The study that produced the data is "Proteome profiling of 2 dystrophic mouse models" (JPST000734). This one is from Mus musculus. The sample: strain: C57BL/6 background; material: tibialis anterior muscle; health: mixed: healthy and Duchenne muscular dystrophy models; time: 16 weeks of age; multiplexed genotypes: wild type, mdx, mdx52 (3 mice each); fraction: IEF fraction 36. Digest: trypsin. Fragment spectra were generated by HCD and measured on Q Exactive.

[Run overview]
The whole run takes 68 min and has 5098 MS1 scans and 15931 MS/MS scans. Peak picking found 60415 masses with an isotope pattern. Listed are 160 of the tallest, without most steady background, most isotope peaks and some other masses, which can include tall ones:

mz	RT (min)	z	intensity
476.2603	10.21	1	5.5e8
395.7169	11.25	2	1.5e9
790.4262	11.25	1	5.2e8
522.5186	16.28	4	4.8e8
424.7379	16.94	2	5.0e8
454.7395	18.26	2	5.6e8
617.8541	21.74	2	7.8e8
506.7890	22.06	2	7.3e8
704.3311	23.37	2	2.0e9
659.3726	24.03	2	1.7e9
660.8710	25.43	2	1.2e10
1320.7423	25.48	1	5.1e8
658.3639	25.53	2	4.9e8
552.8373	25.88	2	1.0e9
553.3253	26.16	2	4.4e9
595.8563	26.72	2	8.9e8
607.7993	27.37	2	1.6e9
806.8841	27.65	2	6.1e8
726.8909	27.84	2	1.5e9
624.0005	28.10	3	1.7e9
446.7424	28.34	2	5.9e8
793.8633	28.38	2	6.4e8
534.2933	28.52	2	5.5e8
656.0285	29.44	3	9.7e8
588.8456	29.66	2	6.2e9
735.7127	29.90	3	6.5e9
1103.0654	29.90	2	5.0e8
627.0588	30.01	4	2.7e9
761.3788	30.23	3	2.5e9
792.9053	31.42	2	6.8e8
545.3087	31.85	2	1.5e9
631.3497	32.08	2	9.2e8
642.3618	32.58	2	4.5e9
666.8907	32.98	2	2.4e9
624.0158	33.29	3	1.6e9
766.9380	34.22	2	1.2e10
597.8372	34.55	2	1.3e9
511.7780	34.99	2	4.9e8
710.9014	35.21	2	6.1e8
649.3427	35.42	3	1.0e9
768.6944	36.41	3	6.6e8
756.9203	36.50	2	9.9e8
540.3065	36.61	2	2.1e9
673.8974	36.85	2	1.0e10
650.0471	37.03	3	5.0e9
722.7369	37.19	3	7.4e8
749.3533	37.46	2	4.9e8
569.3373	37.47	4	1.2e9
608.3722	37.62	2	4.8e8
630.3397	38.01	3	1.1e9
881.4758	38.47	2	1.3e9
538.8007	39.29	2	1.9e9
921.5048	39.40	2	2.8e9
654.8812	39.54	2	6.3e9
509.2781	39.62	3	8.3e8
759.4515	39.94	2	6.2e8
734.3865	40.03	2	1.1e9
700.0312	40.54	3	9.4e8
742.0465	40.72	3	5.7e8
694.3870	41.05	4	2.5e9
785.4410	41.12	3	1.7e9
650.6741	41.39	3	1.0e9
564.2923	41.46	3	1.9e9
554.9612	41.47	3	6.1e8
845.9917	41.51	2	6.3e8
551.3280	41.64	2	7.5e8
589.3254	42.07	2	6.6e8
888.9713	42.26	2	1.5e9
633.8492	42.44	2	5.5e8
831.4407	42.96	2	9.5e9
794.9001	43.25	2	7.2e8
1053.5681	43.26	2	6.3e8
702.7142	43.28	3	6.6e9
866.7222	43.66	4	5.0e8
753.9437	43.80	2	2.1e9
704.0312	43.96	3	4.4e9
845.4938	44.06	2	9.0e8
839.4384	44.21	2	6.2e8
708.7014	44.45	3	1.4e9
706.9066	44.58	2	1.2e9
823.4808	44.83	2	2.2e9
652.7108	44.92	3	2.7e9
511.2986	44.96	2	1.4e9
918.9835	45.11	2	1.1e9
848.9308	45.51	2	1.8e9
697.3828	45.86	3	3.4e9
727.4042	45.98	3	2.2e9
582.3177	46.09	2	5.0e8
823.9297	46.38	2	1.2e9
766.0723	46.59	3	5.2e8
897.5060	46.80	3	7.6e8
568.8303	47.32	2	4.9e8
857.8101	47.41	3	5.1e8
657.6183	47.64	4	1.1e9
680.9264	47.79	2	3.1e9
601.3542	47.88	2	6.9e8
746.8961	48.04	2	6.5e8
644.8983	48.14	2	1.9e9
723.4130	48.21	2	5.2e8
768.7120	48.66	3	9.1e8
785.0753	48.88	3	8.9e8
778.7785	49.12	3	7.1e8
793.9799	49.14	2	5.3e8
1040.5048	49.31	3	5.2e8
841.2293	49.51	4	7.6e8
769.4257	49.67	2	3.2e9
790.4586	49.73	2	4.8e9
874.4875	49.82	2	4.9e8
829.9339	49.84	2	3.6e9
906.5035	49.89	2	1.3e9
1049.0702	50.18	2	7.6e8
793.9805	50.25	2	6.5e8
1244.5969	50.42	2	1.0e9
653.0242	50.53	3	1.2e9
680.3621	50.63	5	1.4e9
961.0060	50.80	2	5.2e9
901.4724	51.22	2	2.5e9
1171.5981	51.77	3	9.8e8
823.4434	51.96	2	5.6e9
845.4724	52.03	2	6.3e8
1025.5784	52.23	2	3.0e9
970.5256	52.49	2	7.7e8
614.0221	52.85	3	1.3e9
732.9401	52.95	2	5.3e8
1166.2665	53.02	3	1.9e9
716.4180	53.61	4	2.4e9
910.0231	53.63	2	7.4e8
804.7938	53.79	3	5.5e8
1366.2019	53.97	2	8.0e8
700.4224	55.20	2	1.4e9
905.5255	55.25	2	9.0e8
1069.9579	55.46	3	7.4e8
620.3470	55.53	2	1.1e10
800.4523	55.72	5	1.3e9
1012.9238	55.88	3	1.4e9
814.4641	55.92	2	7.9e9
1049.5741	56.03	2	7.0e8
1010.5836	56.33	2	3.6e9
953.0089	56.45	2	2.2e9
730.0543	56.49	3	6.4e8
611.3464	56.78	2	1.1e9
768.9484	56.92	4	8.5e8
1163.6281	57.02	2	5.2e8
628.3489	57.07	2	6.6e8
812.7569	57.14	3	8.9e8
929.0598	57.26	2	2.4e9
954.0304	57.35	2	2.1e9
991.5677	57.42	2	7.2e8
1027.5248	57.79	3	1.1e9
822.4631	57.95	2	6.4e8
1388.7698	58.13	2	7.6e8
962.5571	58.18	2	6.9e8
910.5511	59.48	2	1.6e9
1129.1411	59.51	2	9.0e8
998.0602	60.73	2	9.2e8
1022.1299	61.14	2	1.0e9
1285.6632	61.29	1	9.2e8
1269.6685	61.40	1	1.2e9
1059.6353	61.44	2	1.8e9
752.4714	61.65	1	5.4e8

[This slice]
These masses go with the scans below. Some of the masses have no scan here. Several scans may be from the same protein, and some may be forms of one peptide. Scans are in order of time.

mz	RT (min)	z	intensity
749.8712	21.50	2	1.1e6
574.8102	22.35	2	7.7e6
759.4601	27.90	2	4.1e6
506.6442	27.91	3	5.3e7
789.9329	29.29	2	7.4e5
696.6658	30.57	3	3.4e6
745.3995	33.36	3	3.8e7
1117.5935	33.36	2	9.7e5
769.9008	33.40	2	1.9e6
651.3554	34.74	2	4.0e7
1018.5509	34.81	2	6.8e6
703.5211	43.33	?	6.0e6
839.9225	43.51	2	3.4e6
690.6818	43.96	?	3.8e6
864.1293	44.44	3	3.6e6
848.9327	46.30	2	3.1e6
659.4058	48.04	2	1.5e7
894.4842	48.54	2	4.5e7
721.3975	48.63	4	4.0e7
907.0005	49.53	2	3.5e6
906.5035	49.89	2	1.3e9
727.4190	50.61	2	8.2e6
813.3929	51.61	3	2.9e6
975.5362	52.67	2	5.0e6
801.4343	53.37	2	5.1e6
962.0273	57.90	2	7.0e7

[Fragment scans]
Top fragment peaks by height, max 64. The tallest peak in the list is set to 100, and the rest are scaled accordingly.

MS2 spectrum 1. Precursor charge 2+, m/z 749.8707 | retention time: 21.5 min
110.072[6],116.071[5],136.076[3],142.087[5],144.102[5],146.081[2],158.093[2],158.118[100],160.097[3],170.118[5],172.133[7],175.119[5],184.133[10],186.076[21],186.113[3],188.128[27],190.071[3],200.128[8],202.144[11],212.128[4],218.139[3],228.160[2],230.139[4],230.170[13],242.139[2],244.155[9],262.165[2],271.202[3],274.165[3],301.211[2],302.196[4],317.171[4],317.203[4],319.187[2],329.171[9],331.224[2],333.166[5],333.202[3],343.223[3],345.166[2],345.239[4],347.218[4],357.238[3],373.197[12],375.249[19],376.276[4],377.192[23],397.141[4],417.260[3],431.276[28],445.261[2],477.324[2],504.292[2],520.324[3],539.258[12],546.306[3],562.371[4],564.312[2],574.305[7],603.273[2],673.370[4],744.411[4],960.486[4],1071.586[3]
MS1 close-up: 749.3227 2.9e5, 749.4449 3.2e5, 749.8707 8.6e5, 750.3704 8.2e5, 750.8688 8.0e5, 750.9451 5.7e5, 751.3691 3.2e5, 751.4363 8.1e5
What it could be:
- [TMT6plex]-SQEVATN[Deamidated]SNYR: likely
Source protein: Nebulin (Neb, A0A571BF58), if the peptide is right
Marked peaks: 175.12 [y1]; 539.26 [y4]; 317.20 [b1]; 445.26 [b2]; 574.31 [b3]; 673.37 [b4]; 744.41 [b5]; 960.49 [b7]; 158.09 [y1-NH3]; 546.31 [a3]; 136.08 [imm. Y]; 230.17 [cleaved tag]

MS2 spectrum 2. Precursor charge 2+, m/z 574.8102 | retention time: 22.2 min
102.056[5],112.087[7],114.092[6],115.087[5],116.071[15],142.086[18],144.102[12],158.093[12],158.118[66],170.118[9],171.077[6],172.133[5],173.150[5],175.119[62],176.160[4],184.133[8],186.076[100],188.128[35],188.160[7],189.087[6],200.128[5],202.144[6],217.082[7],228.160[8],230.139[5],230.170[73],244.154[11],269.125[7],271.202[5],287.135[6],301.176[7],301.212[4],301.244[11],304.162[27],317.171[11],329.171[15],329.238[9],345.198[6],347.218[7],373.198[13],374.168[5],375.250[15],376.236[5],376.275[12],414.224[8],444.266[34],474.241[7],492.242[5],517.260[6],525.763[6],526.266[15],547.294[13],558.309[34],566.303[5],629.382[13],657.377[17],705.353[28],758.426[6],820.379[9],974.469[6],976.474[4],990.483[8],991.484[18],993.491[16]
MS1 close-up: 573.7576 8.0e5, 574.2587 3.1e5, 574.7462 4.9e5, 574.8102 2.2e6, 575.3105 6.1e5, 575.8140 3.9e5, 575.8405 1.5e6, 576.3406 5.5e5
What it could be:
- [TMT6plex]-VN[Deamidated]NVTSER: confident
Source protein: Nebulin (Neb, A0A571BF58)
Marked peaks: 175.12 [y1]; 304.16 [y2]; 492.24 [y4]; 705.35 [y6]; 820.38 [y7]; 329.24 [b1]; 444.27 [b2]; 558.31 [b3]; 657.38 [b4]; 758.43 [b5]; 158.09 [y1-NH3]; 287.14 [y2-NH3]; 374.17 [y3-NH3]; 301.24 [a1]; 629.38 [a4]; 102.06 [imm. E]; 112.09 [imm. R-NH3]; 230.17 [cleaved tag]

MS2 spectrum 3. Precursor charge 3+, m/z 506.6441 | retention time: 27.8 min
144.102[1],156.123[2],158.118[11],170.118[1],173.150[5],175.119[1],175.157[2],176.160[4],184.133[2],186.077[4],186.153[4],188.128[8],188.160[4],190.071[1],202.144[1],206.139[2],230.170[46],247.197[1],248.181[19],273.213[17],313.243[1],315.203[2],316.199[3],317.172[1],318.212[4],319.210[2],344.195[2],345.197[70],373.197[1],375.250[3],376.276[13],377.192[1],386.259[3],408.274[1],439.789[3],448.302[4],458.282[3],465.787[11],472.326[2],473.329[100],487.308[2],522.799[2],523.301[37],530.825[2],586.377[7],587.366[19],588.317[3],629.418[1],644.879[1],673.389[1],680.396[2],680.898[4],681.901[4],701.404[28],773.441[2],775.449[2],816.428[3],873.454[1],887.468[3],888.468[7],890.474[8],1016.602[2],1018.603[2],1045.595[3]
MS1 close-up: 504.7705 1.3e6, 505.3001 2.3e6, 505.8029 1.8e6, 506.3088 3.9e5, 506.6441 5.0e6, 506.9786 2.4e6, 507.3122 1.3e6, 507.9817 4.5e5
What it could be:
- [TMT6plex]-N[Deamidated]IK[TMT6plex]DDPK[TMT6plex]: confident
Source protein: Nebulin (Neb, A0A571BF58)
Marked peaks: 376.28 [y1]; 473.33 [y2]; 530.83 [y5^2+]; 587.37 [y6^2+]; 345.20 [b1]; 458.28 [b2]; 408.27 [b3^2+]; 465.79 [b4^2+]; 1045.60 [b5]; 523.30 [b5^2+]; 586.38 [int IK[TMT6plex]D]; 588.32 [int K[TMT6plex]DD]; 701.40 [int IK[TMT6plex]DD]; 230.17 [cleaved tag]

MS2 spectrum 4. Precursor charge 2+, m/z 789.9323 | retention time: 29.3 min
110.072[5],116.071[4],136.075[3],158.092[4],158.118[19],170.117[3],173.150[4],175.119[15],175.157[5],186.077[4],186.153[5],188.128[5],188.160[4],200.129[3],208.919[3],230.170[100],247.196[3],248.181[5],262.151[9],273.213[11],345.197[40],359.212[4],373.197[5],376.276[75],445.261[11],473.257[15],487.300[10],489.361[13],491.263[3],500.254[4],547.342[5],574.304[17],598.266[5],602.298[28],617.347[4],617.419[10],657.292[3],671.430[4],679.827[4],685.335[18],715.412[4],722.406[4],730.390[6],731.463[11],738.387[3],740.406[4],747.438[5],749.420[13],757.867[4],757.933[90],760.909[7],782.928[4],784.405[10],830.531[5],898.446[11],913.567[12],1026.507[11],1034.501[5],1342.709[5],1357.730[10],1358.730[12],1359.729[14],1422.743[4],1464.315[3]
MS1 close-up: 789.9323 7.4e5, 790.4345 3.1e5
What it could be:
- [TMT6plex]-N[Deamidated]QEM[Oxidation]VNQIK[TMT6plex]: confident
Source protein: Nebulin (Neb, A0A571BF58)
Marked peaks: 376.28 [y1]; 489.36 [y2]; 617.42 [y3]; 731.46 [y4]; 830.53 [y5]; 345.20 [b1]; 473.26 [b2]; 602.30 [b3]; 913.57 [y6-CH4SO]; 685.34 [b4-CH4SO]; 784.41 [b5-CH4SO]; 898.45 [b6-CH4SO]; 1026.51 [b7-CH4SO]; 445.26 [a2]; 574.30 [a3]; 757.93 [precursor-CH4SO^2+]; 230.17 [cleaved tag]

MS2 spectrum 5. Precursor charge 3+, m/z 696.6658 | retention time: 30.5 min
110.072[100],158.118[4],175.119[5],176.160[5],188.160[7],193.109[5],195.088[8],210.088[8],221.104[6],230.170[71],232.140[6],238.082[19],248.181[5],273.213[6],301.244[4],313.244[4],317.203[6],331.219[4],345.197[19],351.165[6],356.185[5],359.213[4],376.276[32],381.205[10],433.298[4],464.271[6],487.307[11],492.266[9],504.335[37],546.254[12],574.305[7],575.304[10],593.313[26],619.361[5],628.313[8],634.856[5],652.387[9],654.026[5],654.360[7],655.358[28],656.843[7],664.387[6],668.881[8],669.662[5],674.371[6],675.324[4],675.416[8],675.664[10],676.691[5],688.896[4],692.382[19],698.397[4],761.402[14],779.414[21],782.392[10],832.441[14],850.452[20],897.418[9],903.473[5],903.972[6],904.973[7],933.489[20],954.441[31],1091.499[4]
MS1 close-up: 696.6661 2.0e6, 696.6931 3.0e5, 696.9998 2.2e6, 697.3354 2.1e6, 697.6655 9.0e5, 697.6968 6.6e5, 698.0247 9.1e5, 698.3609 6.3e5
What it could be:
- [TMT6plex]-DFTVSAM[Oxidation]HGDM[Dioxidation]DQK[TMT6plex]: probable
Source protein: Eukaryotic initiation factor 4A-I (Eif4a1, P60843)
Marked peaks: 376.28 [y1]; 504.34 [y2]; 619.36 [y3]; 782.39 [y4]; 897.42 [y5]; 954.44 [y6]; 1091.50 [y7]; 546.25 [y7^2+]; 345.20 [b1]; 492.27 [b2]; 593.31 [b3]; 692.38 [b4]; 779.41 [b5]; 850.45 [b6]; 487.31 [y2-NH3]; 575.30 [b3-H2O]; 674.37 [b4-H2O]; 761.40 [b5-H2O]; 832.44 [b6-H2O]; 933.49 [b7-CH4SO]; 317.20 [a1]; 464.27 [a2]; 664.39 [a4]; 195.09 [int HG]; 110.07 [imm. H]; 230.17 [cleaved tag]

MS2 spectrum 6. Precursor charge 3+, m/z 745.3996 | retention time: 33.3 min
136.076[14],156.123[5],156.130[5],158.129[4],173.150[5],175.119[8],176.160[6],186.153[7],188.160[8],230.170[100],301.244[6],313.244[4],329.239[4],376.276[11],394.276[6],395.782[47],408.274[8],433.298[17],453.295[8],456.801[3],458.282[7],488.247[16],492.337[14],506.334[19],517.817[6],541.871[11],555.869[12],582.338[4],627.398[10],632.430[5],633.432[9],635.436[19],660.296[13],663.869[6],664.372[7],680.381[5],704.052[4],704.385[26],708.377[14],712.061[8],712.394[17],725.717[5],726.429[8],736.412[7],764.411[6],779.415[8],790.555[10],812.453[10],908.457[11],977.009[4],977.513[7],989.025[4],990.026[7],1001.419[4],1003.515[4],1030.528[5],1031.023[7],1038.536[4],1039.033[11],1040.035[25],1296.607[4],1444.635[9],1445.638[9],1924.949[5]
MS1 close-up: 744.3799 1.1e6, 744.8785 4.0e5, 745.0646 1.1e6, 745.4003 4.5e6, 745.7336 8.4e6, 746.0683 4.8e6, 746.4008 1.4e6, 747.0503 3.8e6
What it could be:
- [TMT6plex]-SYK[Succinyl]AEYEEDK[TMT6plex]GK[TMT6plex]: probable
Source protein: Nebulin (Neb, A0A571BF58)
Marked peaks: 376.28 [y1]; 433.30 [y2]; 790.56 [y3]; 395.78 [y3^2+]; 453.30 [y4^2+]; 517.82 [y5^2+]; 582.34 [y6^2+]; 663.87 [y7^2+]; 708.38 [b3]; 779.42 [b4]; 908.46 [b5]; 1444.64 [b9]; 680.38 [a3]; 136.08 [imm. Y]; 230.17 [cleaved tag]; 664.37 [y7^2+ isotope]; 1445.64 [b9 isotope]

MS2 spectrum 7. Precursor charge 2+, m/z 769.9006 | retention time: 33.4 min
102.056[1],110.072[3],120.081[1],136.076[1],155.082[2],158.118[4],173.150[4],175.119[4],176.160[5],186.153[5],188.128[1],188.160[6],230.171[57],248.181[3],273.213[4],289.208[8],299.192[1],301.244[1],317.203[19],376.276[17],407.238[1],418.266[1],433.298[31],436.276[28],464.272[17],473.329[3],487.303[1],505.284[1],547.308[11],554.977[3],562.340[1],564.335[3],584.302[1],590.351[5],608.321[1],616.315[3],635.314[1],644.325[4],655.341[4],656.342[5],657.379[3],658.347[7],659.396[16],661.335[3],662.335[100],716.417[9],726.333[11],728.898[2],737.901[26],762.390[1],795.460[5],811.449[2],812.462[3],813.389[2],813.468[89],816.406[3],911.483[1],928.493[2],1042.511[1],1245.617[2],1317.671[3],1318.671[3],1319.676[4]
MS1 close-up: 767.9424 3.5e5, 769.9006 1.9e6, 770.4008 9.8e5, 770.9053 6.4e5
What it could be:
- [TMT6plex]-SFM[Oxidation]DPGPEGK[TMT6plex]: confident
Source protein: Phosphorylase b kinase regulatory subunit alpha, skeletal muscle isoform (Phka1, P18826)
Marked peaks: 376.28 [y1]; 433.30 [y2]; 562.34 [y3]; 659.40 [y4]; 716.42 [y5]; 813.47 [y6]; 407.24 [y6^2+]; 928.49 [y7]; 317.20 [b1]; 464.27 [b2]; 726.33 [b4]; 795.46 [y6-H2O]; 547.31 [b3-CH4SO]; 662.34 [b4-CH4SO]; 816.41 [b6-CH4SO]; 1042.51 [b8-CH4SO]; 289.21 [a1]; 436.28 [a2]; 737.90 [precursor-CH4SO^2+]; 155.08 [int PG]; 102.06 [imm. E]; 120.08 [imm. F]; 230.17 [cleaved tag]

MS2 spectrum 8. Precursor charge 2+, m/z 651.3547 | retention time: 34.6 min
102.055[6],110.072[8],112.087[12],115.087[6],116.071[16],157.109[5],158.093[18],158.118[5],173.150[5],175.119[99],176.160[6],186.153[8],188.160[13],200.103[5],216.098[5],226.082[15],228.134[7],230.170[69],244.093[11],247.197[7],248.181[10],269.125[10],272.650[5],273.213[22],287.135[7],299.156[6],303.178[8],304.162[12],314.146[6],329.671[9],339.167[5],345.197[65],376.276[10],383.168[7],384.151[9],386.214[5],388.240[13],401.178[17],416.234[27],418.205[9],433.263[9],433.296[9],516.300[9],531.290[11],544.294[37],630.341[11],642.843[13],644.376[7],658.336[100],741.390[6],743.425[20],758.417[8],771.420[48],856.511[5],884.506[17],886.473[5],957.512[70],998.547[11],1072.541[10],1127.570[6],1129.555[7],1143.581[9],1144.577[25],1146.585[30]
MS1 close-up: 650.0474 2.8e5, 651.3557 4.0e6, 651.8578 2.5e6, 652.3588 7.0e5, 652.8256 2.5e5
What it could be:
- [TMT6plex]-N[Deamidated]AQNLLNER: confident
Source protein: Nebulin (Neb, A0A571BF58)
Marked peaks: 175.12 [y1]; 304.16 [y2]; 418.21 [y3]; 531.29 [y4]; 644.38 [y5]; 758.42 [y6]; 886.47 [y7]; 957.51 [y8]; 345.20 [b1]; 416.23 [b2]; 544.29 [b3]; 658.34 [b4]; 771.42 [b5]; 884.51 [b6]; 998.55 [b7]; 157.11 [y1-H2O]; 158.09 [y1-NH3]; 287.14 [y2-NH3]; 401.18 [y3-NH3]; 741.39 [y6-NH3]; 388.24 [a2]; 516.30 [a3]; 630.34 [a4]; 743.43 [a5]; 856.51 [a6]; 642.84 [precursor-NH3^2+]; 200.10 [int AQ]; 216.10 [int NE-CO]; 226.08 [int NE-H2O]; 228.13 [int NL]; 244.09 [int NE]; 314.15 [int AQN]; 102.06 [imm. E]; 112.09 [imm. R-NH3]; 230.17 [cleaved tag]

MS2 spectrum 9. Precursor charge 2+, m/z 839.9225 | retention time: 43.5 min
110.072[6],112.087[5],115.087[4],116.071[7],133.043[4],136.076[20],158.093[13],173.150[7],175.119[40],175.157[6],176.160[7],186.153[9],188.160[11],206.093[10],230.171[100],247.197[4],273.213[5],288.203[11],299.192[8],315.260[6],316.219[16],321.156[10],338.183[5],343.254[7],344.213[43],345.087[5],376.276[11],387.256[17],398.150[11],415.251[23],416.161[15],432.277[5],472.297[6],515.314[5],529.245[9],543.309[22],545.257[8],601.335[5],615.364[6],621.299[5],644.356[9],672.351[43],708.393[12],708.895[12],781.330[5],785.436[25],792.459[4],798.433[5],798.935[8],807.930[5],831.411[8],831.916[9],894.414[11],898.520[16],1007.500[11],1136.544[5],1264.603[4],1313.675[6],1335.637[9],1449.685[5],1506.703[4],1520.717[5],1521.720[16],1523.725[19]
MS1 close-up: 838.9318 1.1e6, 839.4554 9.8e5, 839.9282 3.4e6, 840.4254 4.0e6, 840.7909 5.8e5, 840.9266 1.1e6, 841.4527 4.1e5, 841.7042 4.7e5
What it could be:
- [TMT6plex]-NAQEILC[Carbamidomethyl]D[Dehydrated]SVYR: likely
- [TMT6plex]-NAQEILC[Carbamidomethyl]DS[Dehydrated]VYR: unlikely
Too few site-determining ions to place the modification firmly.
Source protein: Nebulin (Neb, A0A571BF58)
Marked peaks, assuming the first: 175.12 [y1]; 338.18 [y2]; 621.30 [y5]; 781.33 [y6]; 894.41 [y7]; 1007.50 [y8]; 1136.54 [y9]; 1264.60 [y10]; 1335.64 [y11]; 344.21 [b1]; 415.25 [b2]; 543.31 [b3]; 672.35 [b4]; 785.44 [b5]; 898.52 [b6]; 158.09 [y1-NH3]; 321.16 [y2-NH3]; 316.22 [a1]; 387.26 [a2]; 515.31 [a3]; 644.36 [a4]; 831.41 [precursor-NH3^2+]; 345.09 [int C[Carbamidomethyl]D[Dehydrated]S]; 112.09 [imm. R-NH3]; 133.04 [imm. C(cam)]; 136.08 [imm. Y]; 230.17 [cleaved tag]; 831.92 [precursor-NH3^2+ isotope]

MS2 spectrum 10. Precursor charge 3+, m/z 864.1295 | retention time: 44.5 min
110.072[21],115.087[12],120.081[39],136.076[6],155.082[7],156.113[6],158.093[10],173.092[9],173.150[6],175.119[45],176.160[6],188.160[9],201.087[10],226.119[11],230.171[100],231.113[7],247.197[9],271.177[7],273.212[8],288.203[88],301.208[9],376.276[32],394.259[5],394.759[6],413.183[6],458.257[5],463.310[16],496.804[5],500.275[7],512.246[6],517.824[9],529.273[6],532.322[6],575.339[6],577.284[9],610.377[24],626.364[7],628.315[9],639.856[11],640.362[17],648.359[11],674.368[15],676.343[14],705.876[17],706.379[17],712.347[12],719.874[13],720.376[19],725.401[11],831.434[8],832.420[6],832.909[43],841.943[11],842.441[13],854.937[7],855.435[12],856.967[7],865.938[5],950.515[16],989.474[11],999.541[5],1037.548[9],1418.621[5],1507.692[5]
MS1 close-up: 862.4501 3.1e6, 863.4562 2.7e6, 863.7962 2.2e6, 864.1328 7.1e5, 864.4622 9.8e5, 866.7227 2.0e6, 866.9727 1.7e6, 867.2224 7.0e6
What it could be:
- [TMT6plex]-AK[TMT6plex]EFGASEC[Carbamidomethyl]ISPQDFSK[TMT6plex] at M+2: probable
Marked peaks: 376.28 [y1]; 463.31 [y2]; 610.38 [y3]; 725.40 [y4]; 950.52 [y6]; 1037.55 [y7]; 301.21 [b1]; 394.26 [b3^2+]; 575.34 [b7^2+]; 639.86 [b8^2+]; 719.87 [b9^2+]; 273.21 [a1]; 120.08 [imm. F]; 230.17 [cleaved tag]; 394.76 [b3^2+ isotope]; 640.36 [b8^2+ isotope]; 720.38 [b9^2+ isotope]

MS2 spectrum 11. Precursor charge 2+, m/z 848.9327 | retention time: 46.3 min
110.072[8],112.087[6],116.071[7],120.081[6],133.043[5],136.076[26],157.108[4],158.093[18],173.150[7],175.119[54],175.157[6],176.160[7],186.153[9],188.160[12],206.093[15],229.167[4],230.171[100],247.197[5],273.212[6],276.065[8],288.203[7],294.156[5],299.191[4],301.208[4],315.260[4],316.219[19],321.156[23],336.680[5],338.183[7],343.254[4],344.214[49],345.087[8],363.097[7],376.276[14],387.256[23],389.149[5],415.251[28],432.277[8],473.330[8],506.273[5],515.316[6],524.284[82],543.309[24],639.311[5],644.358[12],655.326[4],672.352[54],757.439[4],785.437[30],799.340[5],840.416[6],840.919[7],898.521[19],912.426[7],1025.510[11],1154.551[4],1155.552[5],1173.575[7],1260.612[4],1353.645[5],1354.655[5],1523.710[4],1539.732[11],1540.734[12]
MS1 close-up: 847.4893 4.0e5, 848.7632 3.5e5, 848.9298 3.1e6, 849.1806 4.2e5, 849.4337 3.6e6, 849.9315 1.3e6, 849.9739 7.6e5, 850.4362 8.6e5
What it could be:
- [TMT6plex]-NAQEILC[Carbamidomethyl]DSVYR: confident
Source protein: Nebulin (Neb, A0A571BF58)
Marked peaks: 175.12 [y1]; 338.18 [y2]; 524.28 [y4]; 639.31 [y5]; 799.34 [y6]; 912.43 [y7]; 1025.51 [y8]; 1154.55 [y9]; 1353.65 [y11]; 344.21 [b1]; 415.25 [b2]; 543.31 [b3]; 672.35 [b4]; 785.44 [b5]; 898.52 [b6]; 1173.58 [b8]; 1260.61 [b9]; 157.11 [y1-H2O]; 158.09 [y1-NH3]; 321.16 [y2-NH3]; 506.27 [y4-H2O]; 655.33 [b4-NH3]; 316.22 [a1]; 387.26 [a2]; 515.32 [a3]; 644.36 [a4]; 757.44 [a5]; 840.42 [precursor-NH3^2+]; 276.07 [int C[Carbamidomethyl]D]; 345.09 [int C[Carbamidomethyl]DS-H2O]; 363.10 [int C[Carbamidomethyl]DS]; 389.15 [int LC[Carbamidomethyl]D]; 112.09 [imm. R-NH3]; 133.04 [imm. C(cam)]; 136.08 [imm. Y]; 230.17 [cleaved tag]; 840.92 [precursor-NH3^2+ isotope]; 1155.55 [y9 isotope]; 1354.66 [y11 isotope]

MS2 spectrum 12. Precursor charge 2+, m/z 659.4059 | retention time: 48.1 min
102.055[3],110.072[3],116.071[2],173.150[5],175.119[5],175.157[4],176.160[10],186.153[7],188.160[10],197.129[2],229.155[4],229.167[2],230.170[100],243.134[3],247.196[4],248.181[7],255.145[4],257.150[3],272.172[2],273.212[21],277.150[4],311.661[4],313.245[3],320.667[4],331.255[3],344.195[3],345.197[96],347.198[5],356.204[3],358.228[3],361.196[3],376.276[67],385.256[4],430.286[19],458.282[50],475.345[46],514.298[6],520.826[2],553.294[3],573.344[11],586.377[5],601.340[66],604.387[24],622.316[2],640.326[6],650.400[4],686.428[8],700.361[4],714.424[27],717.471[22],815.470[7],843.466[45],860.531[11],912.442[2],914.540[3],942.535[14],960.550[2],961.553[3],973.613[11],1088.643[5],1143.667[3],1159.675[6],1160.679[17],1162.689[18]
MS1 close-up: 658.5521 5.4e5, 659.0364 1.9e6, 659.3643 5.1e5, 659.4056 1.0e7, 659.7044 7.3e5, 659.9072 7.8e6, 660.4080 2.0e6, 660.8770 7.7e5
What it could be:
- [TMT6plex]-DLE[Methyl]LEVK[TMT6plex]: probable
Source protein: Nebulin (Neb, A0A571BF58)
Marked peaks: 376.28 [y1]; 475.35 [y2]; 604.39 [y3]; 717.47 [y4]; 860.53 [y5]; 973.61 [y6]; 345.20 [b1]; 458.28 [b2]; 601.34 [b3]; 714.42 [b4]; 843.47 [b5]; 942.54 [b6]; 586.38 [y3-H2O]; 430.29 [a2]; 573.34 [a3]; 686.43 [a4]; 815.47 [a5]; 914.54 [a6]; 650.40 [precursor-H2O^2+]; 229.16 [int LE[Methyl]-CO]; 243.13 [int LE]; 257.15 [int LE[Methyl]]; 102.06 [imm. E]; 230.17 [cleaved tag]

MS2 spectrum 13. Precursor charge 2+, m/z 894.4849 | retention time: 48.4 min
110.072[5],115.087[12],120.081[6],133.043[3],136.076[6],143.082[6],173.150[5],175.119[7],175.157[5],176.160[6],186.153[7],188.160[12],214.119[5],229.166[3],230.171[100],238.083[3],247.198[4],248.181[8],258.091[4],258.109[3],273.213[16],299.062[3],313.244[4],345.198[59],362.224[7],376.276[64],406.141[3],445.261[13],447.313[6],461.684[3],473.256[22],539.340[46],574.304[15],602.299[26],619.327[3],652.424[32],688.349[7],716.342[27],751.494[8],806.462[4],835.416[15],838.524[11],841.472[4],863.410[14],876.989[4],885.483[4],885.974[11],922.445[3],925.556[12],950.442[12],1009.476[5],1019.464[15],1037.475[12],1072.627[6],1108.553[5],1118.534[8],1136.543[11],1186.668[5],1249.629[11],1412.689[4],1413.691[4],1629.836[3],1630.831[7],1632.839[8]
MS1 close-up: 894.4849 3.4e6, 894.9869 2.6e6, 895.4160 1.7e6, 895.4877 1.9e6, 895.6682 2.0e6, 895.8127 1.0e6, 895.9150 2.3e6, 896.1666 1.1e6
What it could be:
- [TMT6plex]-N[Deamidated]QENFSSVLYK[TMT6plex]: confident
Source protein: Nebulin (Neb, A0A571BF58)
Marked peaks: 376.28 [y1]; 539.34 [y2]; 652.42 [y3]; 751.49 [y4]; 838.52 [y5]; 925.56 [y6]; 1072.63 [y7]; 1186.67 [y8]; 345.20 [b1]; 473.26 [b2]; 602.30 [b3]; 716.34 [b4]; 863.41 [b5]; 950.44 [b6]; 1037.48 [b7]; 1136.54 [b8]; 1249.63 [b9]; 1412.69 [b10]; 1019.46 [b7-H2O]; 1118.53 [b8-H2O]; 445.26 [a2]; 574.30 [a3]; 688.35 [a4]; 835.42 [a5]; 922.45 [a6]; 1009.48 [a7]; 1108.55 [a8]; 885.48 [precursor-H2O^2+]; 885.97 [precursor-NH3^2+]; 258.11 [int QE]; 120.08 [imm. F]; 136.08 [imm. Y]; 230.17 [cleaved tag]; 1413.69 [b10 isotope]

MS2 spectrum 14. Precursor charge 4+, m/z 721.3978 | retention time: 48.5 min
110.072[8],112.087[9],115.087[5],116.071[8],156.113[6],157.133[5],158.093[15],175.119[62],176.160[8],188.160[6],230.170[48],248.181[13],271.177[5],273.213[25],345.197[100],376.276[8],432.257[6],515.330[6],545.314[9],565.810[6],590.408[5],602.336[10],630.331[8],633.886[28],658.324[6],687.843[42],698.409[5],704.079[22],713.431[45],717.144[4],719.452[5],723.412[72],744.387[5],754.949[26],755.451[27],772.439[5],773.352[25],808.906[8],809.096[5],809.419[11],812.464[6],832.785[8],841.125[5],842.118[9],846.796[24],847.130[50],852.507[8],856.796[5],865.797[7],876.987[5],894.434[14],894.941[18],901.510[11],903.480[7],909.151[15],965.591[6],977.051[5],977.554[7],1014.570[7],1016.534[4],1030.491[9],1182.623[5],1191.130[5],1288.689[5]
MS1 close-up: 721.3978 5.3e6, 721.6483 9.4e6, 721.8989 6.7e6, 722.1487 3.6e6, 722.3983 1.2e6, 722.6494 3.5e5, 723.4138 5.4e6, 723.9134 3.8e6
What it could be:
- [TMT6plex]-DPSEDK[TMT6plex]EDIEGNLLRPTGVALR: confident
Source protein: Dysferlin (Dysf, Q9ESD7)
Marked peaks: 175.12 [y1]; 515.33 [y5]; 713.43 [y7]; 633.89 [y12^2+]; 698.41 [y13^2+]; 754.95 [y14^2+]; 812.46 [y15^2+]; 876.99 [y16^2+]; 704.08 [y17^3+]; 846.80 [y21^3+]; 345.20 [b1]; 658.32 [b4]; 773.35 [b5]; 565.81 [b6^2+]; 630.33 [b7^2+]; 687.84 [b8^2+]; 744.39 [b9^2+]; 808.91 [b10^2+]; 894.43 [b12^2+]; 809.10 [b18^3+]; 842.12 [b19^3+]; 865.80 [b20^3+]; 158.09 [y1-NH3]; 271.18 [y2-NH3]; 852.51 [y8-NH3]; 965.59 [y9-NH3]; 717.14 [precursor-NH3^4+]; 602.34 [int EDK[TMT6plex]]; 112.09 [imm. R-NH3]; 230.17 [cleaved tag]; 755.45 [y14^2+ isotope]; 847.13 [y21^3+ isotope]; 894.94 [b12^2+ isotope]

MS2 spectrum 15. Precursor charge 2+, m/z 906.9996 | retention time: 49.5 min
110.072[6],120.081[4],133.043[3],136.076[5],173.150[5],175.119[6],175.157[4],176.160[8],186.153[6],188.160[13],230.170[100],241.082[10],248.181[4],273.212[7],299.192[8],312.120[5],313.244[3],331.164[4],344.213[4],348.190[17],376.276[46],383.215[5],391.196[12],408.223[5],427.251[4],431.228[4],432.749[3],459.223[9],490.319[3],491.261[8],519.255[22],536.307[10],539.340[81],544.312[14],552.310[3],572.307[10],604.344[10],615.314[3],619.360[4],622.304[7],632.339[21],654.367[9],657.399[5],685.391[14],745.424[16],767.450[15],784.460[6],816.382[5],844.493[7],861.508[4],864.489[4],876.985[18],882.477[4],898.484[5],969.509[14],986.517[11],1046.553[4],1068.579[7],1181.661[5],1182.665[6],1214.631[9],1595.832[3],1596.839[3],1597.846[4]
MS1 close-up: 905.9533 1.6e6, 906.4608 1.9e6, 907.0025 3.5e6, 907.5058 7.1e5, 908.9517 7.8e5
What it could be:
- [TMT6plex]-C[Carbamidomethyl]Q[Deamidated]ILVSDIDYK[TMT6plex]: confident
Source protein: Nebulin (Neb, A0A571BF58)
Marked peaks: 376.28 [y1]; 539.34 [y2]; 654.37 [y3]; 767.45 [y4]; 882.48 [y5]; 969.51 [y6]; 1068.58 [y7]; 1181.66 [y8]; 898.48 [precursor-NH3^2+]; 133.04 [imm. C(cam)]; 136.08 [imm. Y]; 230.17 [cleaved tag]; 1182.67 [y8 isotope]

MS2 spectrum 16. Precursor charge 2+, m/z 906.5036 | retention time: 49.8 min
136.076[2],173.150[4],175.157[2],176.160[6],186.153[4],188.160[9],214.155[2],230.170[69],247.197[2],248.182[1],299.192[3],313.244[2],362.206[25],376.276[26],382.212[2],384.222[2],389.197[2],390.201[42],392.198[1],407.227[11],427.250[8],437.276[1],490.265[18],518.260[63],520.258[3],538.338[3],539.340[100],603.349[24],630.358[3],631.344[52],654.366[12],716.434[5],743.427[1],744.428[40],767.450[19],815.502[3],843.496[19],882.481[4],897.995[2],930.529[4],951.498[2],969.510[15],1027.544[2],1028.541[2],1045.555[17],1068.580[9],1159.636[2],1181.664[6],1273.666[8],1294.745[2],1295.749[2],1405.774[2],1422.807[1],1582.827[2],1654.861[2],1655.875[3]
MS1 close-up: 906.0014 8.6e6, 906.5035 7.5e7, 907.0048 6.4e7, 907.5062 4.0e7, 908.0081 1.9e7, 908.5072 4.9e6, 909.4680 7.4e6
Against scan 15, this peptide measures about 0.99 Da lighter. The peaks in common include that scan's y1, y2, y3, y4, y5, y6, y7 and y8.
What it could be:
- [TMT6plex]-C[Carbamidomethyl]QILVSDIDYK[TMT6plex]: confident
Source protein: Nebulin (Neb, A0A571BF58)
Marked peaks: 376.28 [y1]; 539.34 [y2]; 654.37 [y3]; 767.45 [y4]; 882.48 [y5]; 969.51 [y6]; 1068.58 [y7]; 1181.66 [y8]; 1294.75 [y9]; 1422.81 [y10]; 390.20 [b1]; 518.26 [b2]; 631.34 [b3]; 744.43 [b4]; 843.50 [b5]; 930.53 [b6]; 1045.56 [b7]; 1273.67 [b9]; 951.50 [y6-H2O]; 1405.77 [y10-NH3]; 1027.54 [b7-H2O]; 362.21 [a1]; 490.27 [a2]; 603.35 [a3]; 716.43 [a4]; 815.50 [a5]; 898.00 [precursor-NH3^2+]; 136.08 [imm. Y]; 230.17 [cleaved tag]; 1028.54 [b7-H2O isotope]; 1295.75 [y9 isotope]

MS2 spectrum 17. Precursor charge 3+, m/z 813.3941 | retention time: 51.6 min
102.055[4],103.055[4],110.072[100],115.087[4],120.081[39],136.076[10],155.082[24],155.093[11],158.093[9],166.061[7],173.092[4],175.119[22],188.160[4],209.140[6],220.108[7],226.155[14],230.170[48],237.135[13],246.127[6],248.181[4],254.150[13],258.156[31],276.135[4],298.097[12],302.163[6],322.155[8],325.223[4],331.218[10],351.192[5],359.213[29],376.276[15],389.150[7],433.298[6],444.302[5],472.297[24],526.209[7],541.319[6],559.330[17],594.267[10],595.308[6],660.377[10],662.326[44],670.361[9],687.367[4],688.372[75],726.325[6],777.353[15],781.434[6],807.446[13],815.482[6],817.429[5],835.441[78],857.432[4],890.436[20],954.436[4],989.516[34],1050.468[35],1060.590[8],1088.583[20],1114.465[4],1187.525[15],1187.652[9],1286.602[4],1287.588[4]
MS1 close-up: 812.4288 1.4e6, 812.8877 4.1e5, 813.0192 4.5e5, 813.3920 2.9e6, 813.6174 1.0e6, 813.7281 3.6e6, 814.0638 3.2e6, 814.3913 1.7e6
What it could be:
- [TMT6plex]-EISEFPGVVHC[Carbamidomethyl]LDFQQ[Deamidated]M[Oxidation]R: possible
- [TMT6plex]-EISEFPGVVHC[Carbamidomethyl]LDFQ[Deamidated]QM[Oxidation]R: unlikely
Too few site-determining ions to place the modification firmly.
Source protein: Nebulin (Neb, A0A571BF58)
Marked peaks, assuming the first: 175.12 [y1]; 322.16 [y2]; 726.33 [y5]; 954.44 [y7]; 1114.47 [y8]; 359.21 [b1]; 472.30 [b2]; 559.33 [b3]; 688.37 [b4]; 835.44 [b5]; 989.52 [b7]; 1088.58 [b8]; 1187.65 [b9]; 158.09 [y1-NH3]; 258.16 [y2-CH4SO]; 662.33 [y5-CH4SO]; 777.35 [y6-CH4SO]; 890.44 [y7-CH4SO]; 1050.47 [y8-CH4SO]; 1187.53 [y9-CH4SO]; 1286.60 [y10-CH4SO]; 541.32 [b3-H2O]; 670.36 [b4-H2O]; 817.43 [b5-H2O]; 331.22 [a1]; 444.30 [a2]; 660.38 [a4]; 807.45 [a5]; 1060.59 [a8]; 155.08 [int PG]; 209.14 [int VH-CO]; 237.14 [int VH]; 254.15 [int PGV]; 276.14 [int FQ]; 298.10 [int HC[Carbamidomethyl]]; 389.15 [int C[Carbamidomethyl]LD]; 526.21 [int HC[Carbamidomethyl]LD]; 102.06 [imm. E]; 110.07 [imm. H]; 120.08 [imm. F]; 230.17 [cleaved tag]

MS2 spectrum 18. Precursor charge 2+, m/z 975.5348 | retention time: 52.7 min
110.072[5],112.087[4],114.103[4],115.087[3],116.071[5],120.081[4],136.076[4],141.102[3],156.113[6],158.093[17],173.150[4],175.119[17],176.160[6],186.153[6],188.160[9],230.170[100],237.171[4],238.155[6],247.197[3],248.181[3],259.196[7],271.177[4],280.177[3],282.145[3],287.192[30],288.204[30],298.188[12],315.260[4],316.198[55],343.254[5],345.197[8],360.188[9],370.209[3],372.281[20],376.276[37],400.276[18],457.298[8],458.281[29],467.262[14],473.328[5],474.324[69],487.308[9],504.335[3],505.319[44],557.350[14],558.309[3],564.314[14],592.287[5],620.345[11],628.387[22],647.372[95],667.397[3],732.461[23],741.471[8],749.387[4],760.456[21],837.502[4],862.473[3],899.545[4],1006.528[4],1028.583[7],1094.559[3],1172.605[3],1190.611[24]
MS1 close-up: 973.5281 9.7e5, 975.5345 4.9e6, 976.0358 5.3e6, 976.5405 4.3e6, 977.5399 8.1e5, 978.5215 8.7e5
What it could be:
- [TMT6plex]-GIGW[Trp->Kynurenin]IPSGSLEDEK[TMT6plex]: probable
Source protein: Nebulin (Neb, A0A571BF58)
Marked peaks: 376.28 [y1]; 505.32 [y2]; 620.35 [y3]; 749.39 [y4]; 862.47 [y5]; 1006.53 [y7]; 1190.61 [y9]; 287.19 [b1]; 400.28 [b2]; 457.30 [b3]; 647.37 [b4]; 760.46 [b5]; 487.31 [y2-H2O]; 1172.61 [y9-H2O]; 259.20 [a1]; 372.28 [a2]; 732.46 [a5]; 230.17 [cleaved tag]

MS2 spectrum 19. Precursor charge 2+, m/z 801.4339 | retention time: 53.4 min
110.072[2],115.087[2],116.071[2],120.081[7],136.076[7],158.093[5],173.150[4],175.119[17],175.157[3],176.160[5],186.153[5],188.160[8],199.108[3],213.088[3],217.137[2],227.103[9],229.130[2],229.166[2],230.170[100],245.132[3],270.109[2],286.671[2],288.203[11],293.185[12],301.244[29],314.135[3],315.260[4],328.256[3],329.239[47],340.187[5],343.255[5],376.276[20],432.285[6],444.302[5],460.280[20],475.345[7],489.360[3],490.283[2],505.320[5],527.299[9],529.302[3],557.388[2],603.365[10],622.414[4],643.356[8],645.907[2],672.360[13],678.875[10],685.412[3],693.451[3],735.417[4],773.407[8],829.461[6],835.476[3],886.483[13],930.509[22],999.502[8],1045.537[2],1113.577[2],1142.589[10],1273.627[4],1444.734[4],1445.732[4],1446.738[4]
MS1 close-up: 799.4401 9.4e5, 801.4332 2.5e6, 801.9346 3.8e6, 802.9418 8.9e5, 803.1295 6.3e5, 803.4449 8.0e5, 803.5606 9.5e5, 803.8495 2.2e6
What it could be:
- [TMT6plex]-VMPDTPEIMLAR: confident
Source protein: Nebulin (Neb, A0A571BF58)
Marked peaks: 175.12 [y1]; 490.28 [y4]; 603.37 [y5]; 829.46 [y7]; 930.51 [y8]; 1045.54 [y9]; 1142.59 [y10]; 1273.63 [y11]; 329.24 [b1]; 460.28 [b2]; 672.36 [b4]; 773.41 [b5]; 999.50 [b7]; 158.09 [y1-NH3]; 229.13 [y2-NH3]; 301.24 [a1]; 432.29 [a2]; 314.14 [int PDT]; 340.19 [int PEI]; 230.17 [cleaved tag]

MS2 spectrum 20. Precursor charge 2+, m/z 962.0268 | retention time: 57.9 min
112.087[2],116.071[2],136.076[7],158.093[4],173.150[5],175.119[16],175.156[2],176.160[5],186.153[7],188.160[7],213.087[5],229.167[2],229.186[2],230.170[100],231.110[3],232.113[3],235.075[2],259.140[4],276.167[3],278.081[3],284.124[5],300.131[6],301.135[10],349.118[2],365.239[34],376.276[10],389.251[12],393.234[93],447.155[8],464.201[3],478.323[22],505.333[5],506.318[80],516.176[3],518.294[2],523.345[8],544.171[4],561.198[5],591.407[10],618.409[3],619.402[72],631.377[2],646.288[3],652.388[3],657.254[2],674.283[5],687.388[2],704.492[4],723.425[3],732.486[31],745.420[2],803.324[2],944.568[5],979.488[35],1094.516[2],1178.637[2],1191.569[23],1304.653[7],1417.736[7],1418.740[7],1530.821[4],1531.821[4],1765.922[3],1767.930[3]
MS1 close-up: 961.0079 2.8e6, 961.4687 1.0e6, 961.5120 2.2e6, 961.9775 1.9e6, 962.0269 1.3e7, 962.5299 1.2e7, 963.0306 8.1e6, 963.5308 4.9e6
What it could be:
- [TMT6plex]-YILLPDAM[Dioxidation]NIELTR: probable
Source protein: Nebulin (Neb, A0A571BF58)
Marked peaks: 175.12 [y1]; 276.17 [y2]; 389.25 [y3]; 518.29 [y4]; 631.38 [y5]; 745.42 [y6]; 979.49 [y8]; 1094.52 [y9]; 1191.57 [y10]; 1304.65 [y11]; 1417.74 [y12]; 1530.82 [y13]; 393.23 [b1]; 506.32 [b2]; 619.40 [b3]; 732.49 [b4]; 944.57 [b6]; 1178.64 [b8]; 158.09 [y1-NH3]; 259.14 [y2-NH3]; 365.24 [a1]; 478.32 [a2]; 591.41 [a3]; 704.49 [a4]; 213.09 [int PD]; 235.08 [int AM[Dioxidation]]; 278.08 [int M[Dioxidation]N]; 284.12 [int PDA]; 349.12 [int AM[Dioxidation]N]; 447.16 [int PDAM[Dioxidation]]; 561.20 [int PDAM[Dioxidation]N]; 674.28 [int PDAM[Dioxidation]NI]; 112.09 [imm. R-NH3]; 136.08 [imm. Y]; 230.17 [cleaved tag]; 1418.74 [y12 isotope]; 1531.82 [y13 isotope]

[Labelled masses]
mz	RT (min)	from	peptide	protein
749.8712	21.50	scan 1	[TMT6plex]-SQEVATN[Deamidated]SNYR (uncertain)	Neb, if the peptide is right
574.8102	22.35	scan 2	[TMT6plex]-VN[Deamidated]NVTSER	Neb
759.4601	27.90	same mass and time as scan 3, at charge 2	[TMT6plex]-N[Deamidated]IK[TMT6plex]DDPK[TMT6plex]	Neb
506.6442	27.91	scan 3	[TMT6plex]-N[Deamidated]IK[TMT6plex]DDPK[TMT6plex]	Neb
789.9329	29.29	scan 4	[TMT6plex]-N[Deamidated]QEM[Oxidation]VNQIK[TMT6plex]	Neb
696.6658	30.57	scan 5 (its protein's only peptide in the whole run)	[TMT6plex]-DFTVSAM[Oxidation]HGDM[Dioxidation]DQK[TMT6plex]	Eif4a1 (rests on one peptide)
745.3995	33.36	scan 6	[TMT6plex]-SYK[Succinyl]AEYEEDK[TMT6plex]GK[TMT6plex]	Neb
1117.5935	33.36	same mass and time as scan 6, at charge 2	[TMT6plex]-SYK[Succinyl]AEYEEDK[TMT6plex]GK[TMT6plex]	Neb
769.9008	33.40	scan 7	[TMT6plex]-SFM[Oxidation]DPGPEGK[TMT6plex]	Phka1
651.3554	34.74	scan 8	[TMT6plex]-N[Deamidated]AQNLLNER	Neb
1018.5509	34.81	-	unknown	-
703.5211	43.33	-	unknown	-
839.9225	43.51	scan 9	[TMT6plex]-NAQEILC[Carbamidomethyl]D[Dehydrated]SVYR (site uncertain)	Neb
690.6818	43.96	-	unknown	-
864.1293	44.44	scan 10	[TMT6plex]-AK[TMT6plex]EFGASEC[Carbamidomethyl]ISPQDFSK[TMT6plex] at M+2	-
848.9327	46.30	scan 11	[TMT6plex]-NAQEILC[Carbamidomethyl]DSVYR	Neb
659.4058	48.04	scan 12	[TMT6plex]-DLE[Methyl]LEVK[TMT6plex]	Neb
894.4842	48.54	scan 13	[TMT6plex]-N[Deamidated]QENFSSVLYK[TMT6plex]	Neb
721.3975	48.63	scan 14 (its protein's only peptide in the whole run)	[TMT6plex]-DPSEDK[TMT6plex]EDIEGNLLRPTGVALR	Dysf (rests on one peptide)
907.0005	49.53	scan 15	[TMT6plex]-C[Carbamidomethyl]Q[Deamidated]ILVSDIDYK[TMT6plex]	Neb
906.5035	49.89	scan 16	[TMT6plex]-C[Carbamidomethyl]QILVSDIDYK[TMT6plex]	Neb
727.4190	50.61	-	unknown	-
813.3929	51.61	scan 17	[TMT6plex]-EISEFPGVVHC[Carbamidomethyl]LDFQQ[Deamidated]M[Oxidation]R (site uncertain)	Neb
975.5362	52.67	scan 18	[TMT6plex]-GIGW[Trp->Kynurenin]IPSGSLEDEK[TMT6plex]	Neb
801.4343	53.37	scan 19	[TMT6plex]-VMPDTPEIMLAR	Neb
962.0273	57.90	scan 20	[TMT6plex]-YILLPDAM[Dioxidation]NIELTR	Neb

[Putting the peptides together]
- Scans 2, 3, 4, 6, 8, 9, 11, 12, 13, 15, 16, 17, 18, 19 and 20: 13 peptides of Nebulin (Neb, A0A571BF58). These scans cover residues 699-710, 2139-2152, 2562-2568, 2659-2672, 3096-3106, 3217-3228, 4376-4384, 4619-4630, 5104-5112, 5235-5252, 5736-5743, 6773-6779 and 6997-7007 of its 7523 residues. Scan 1 may belong here too.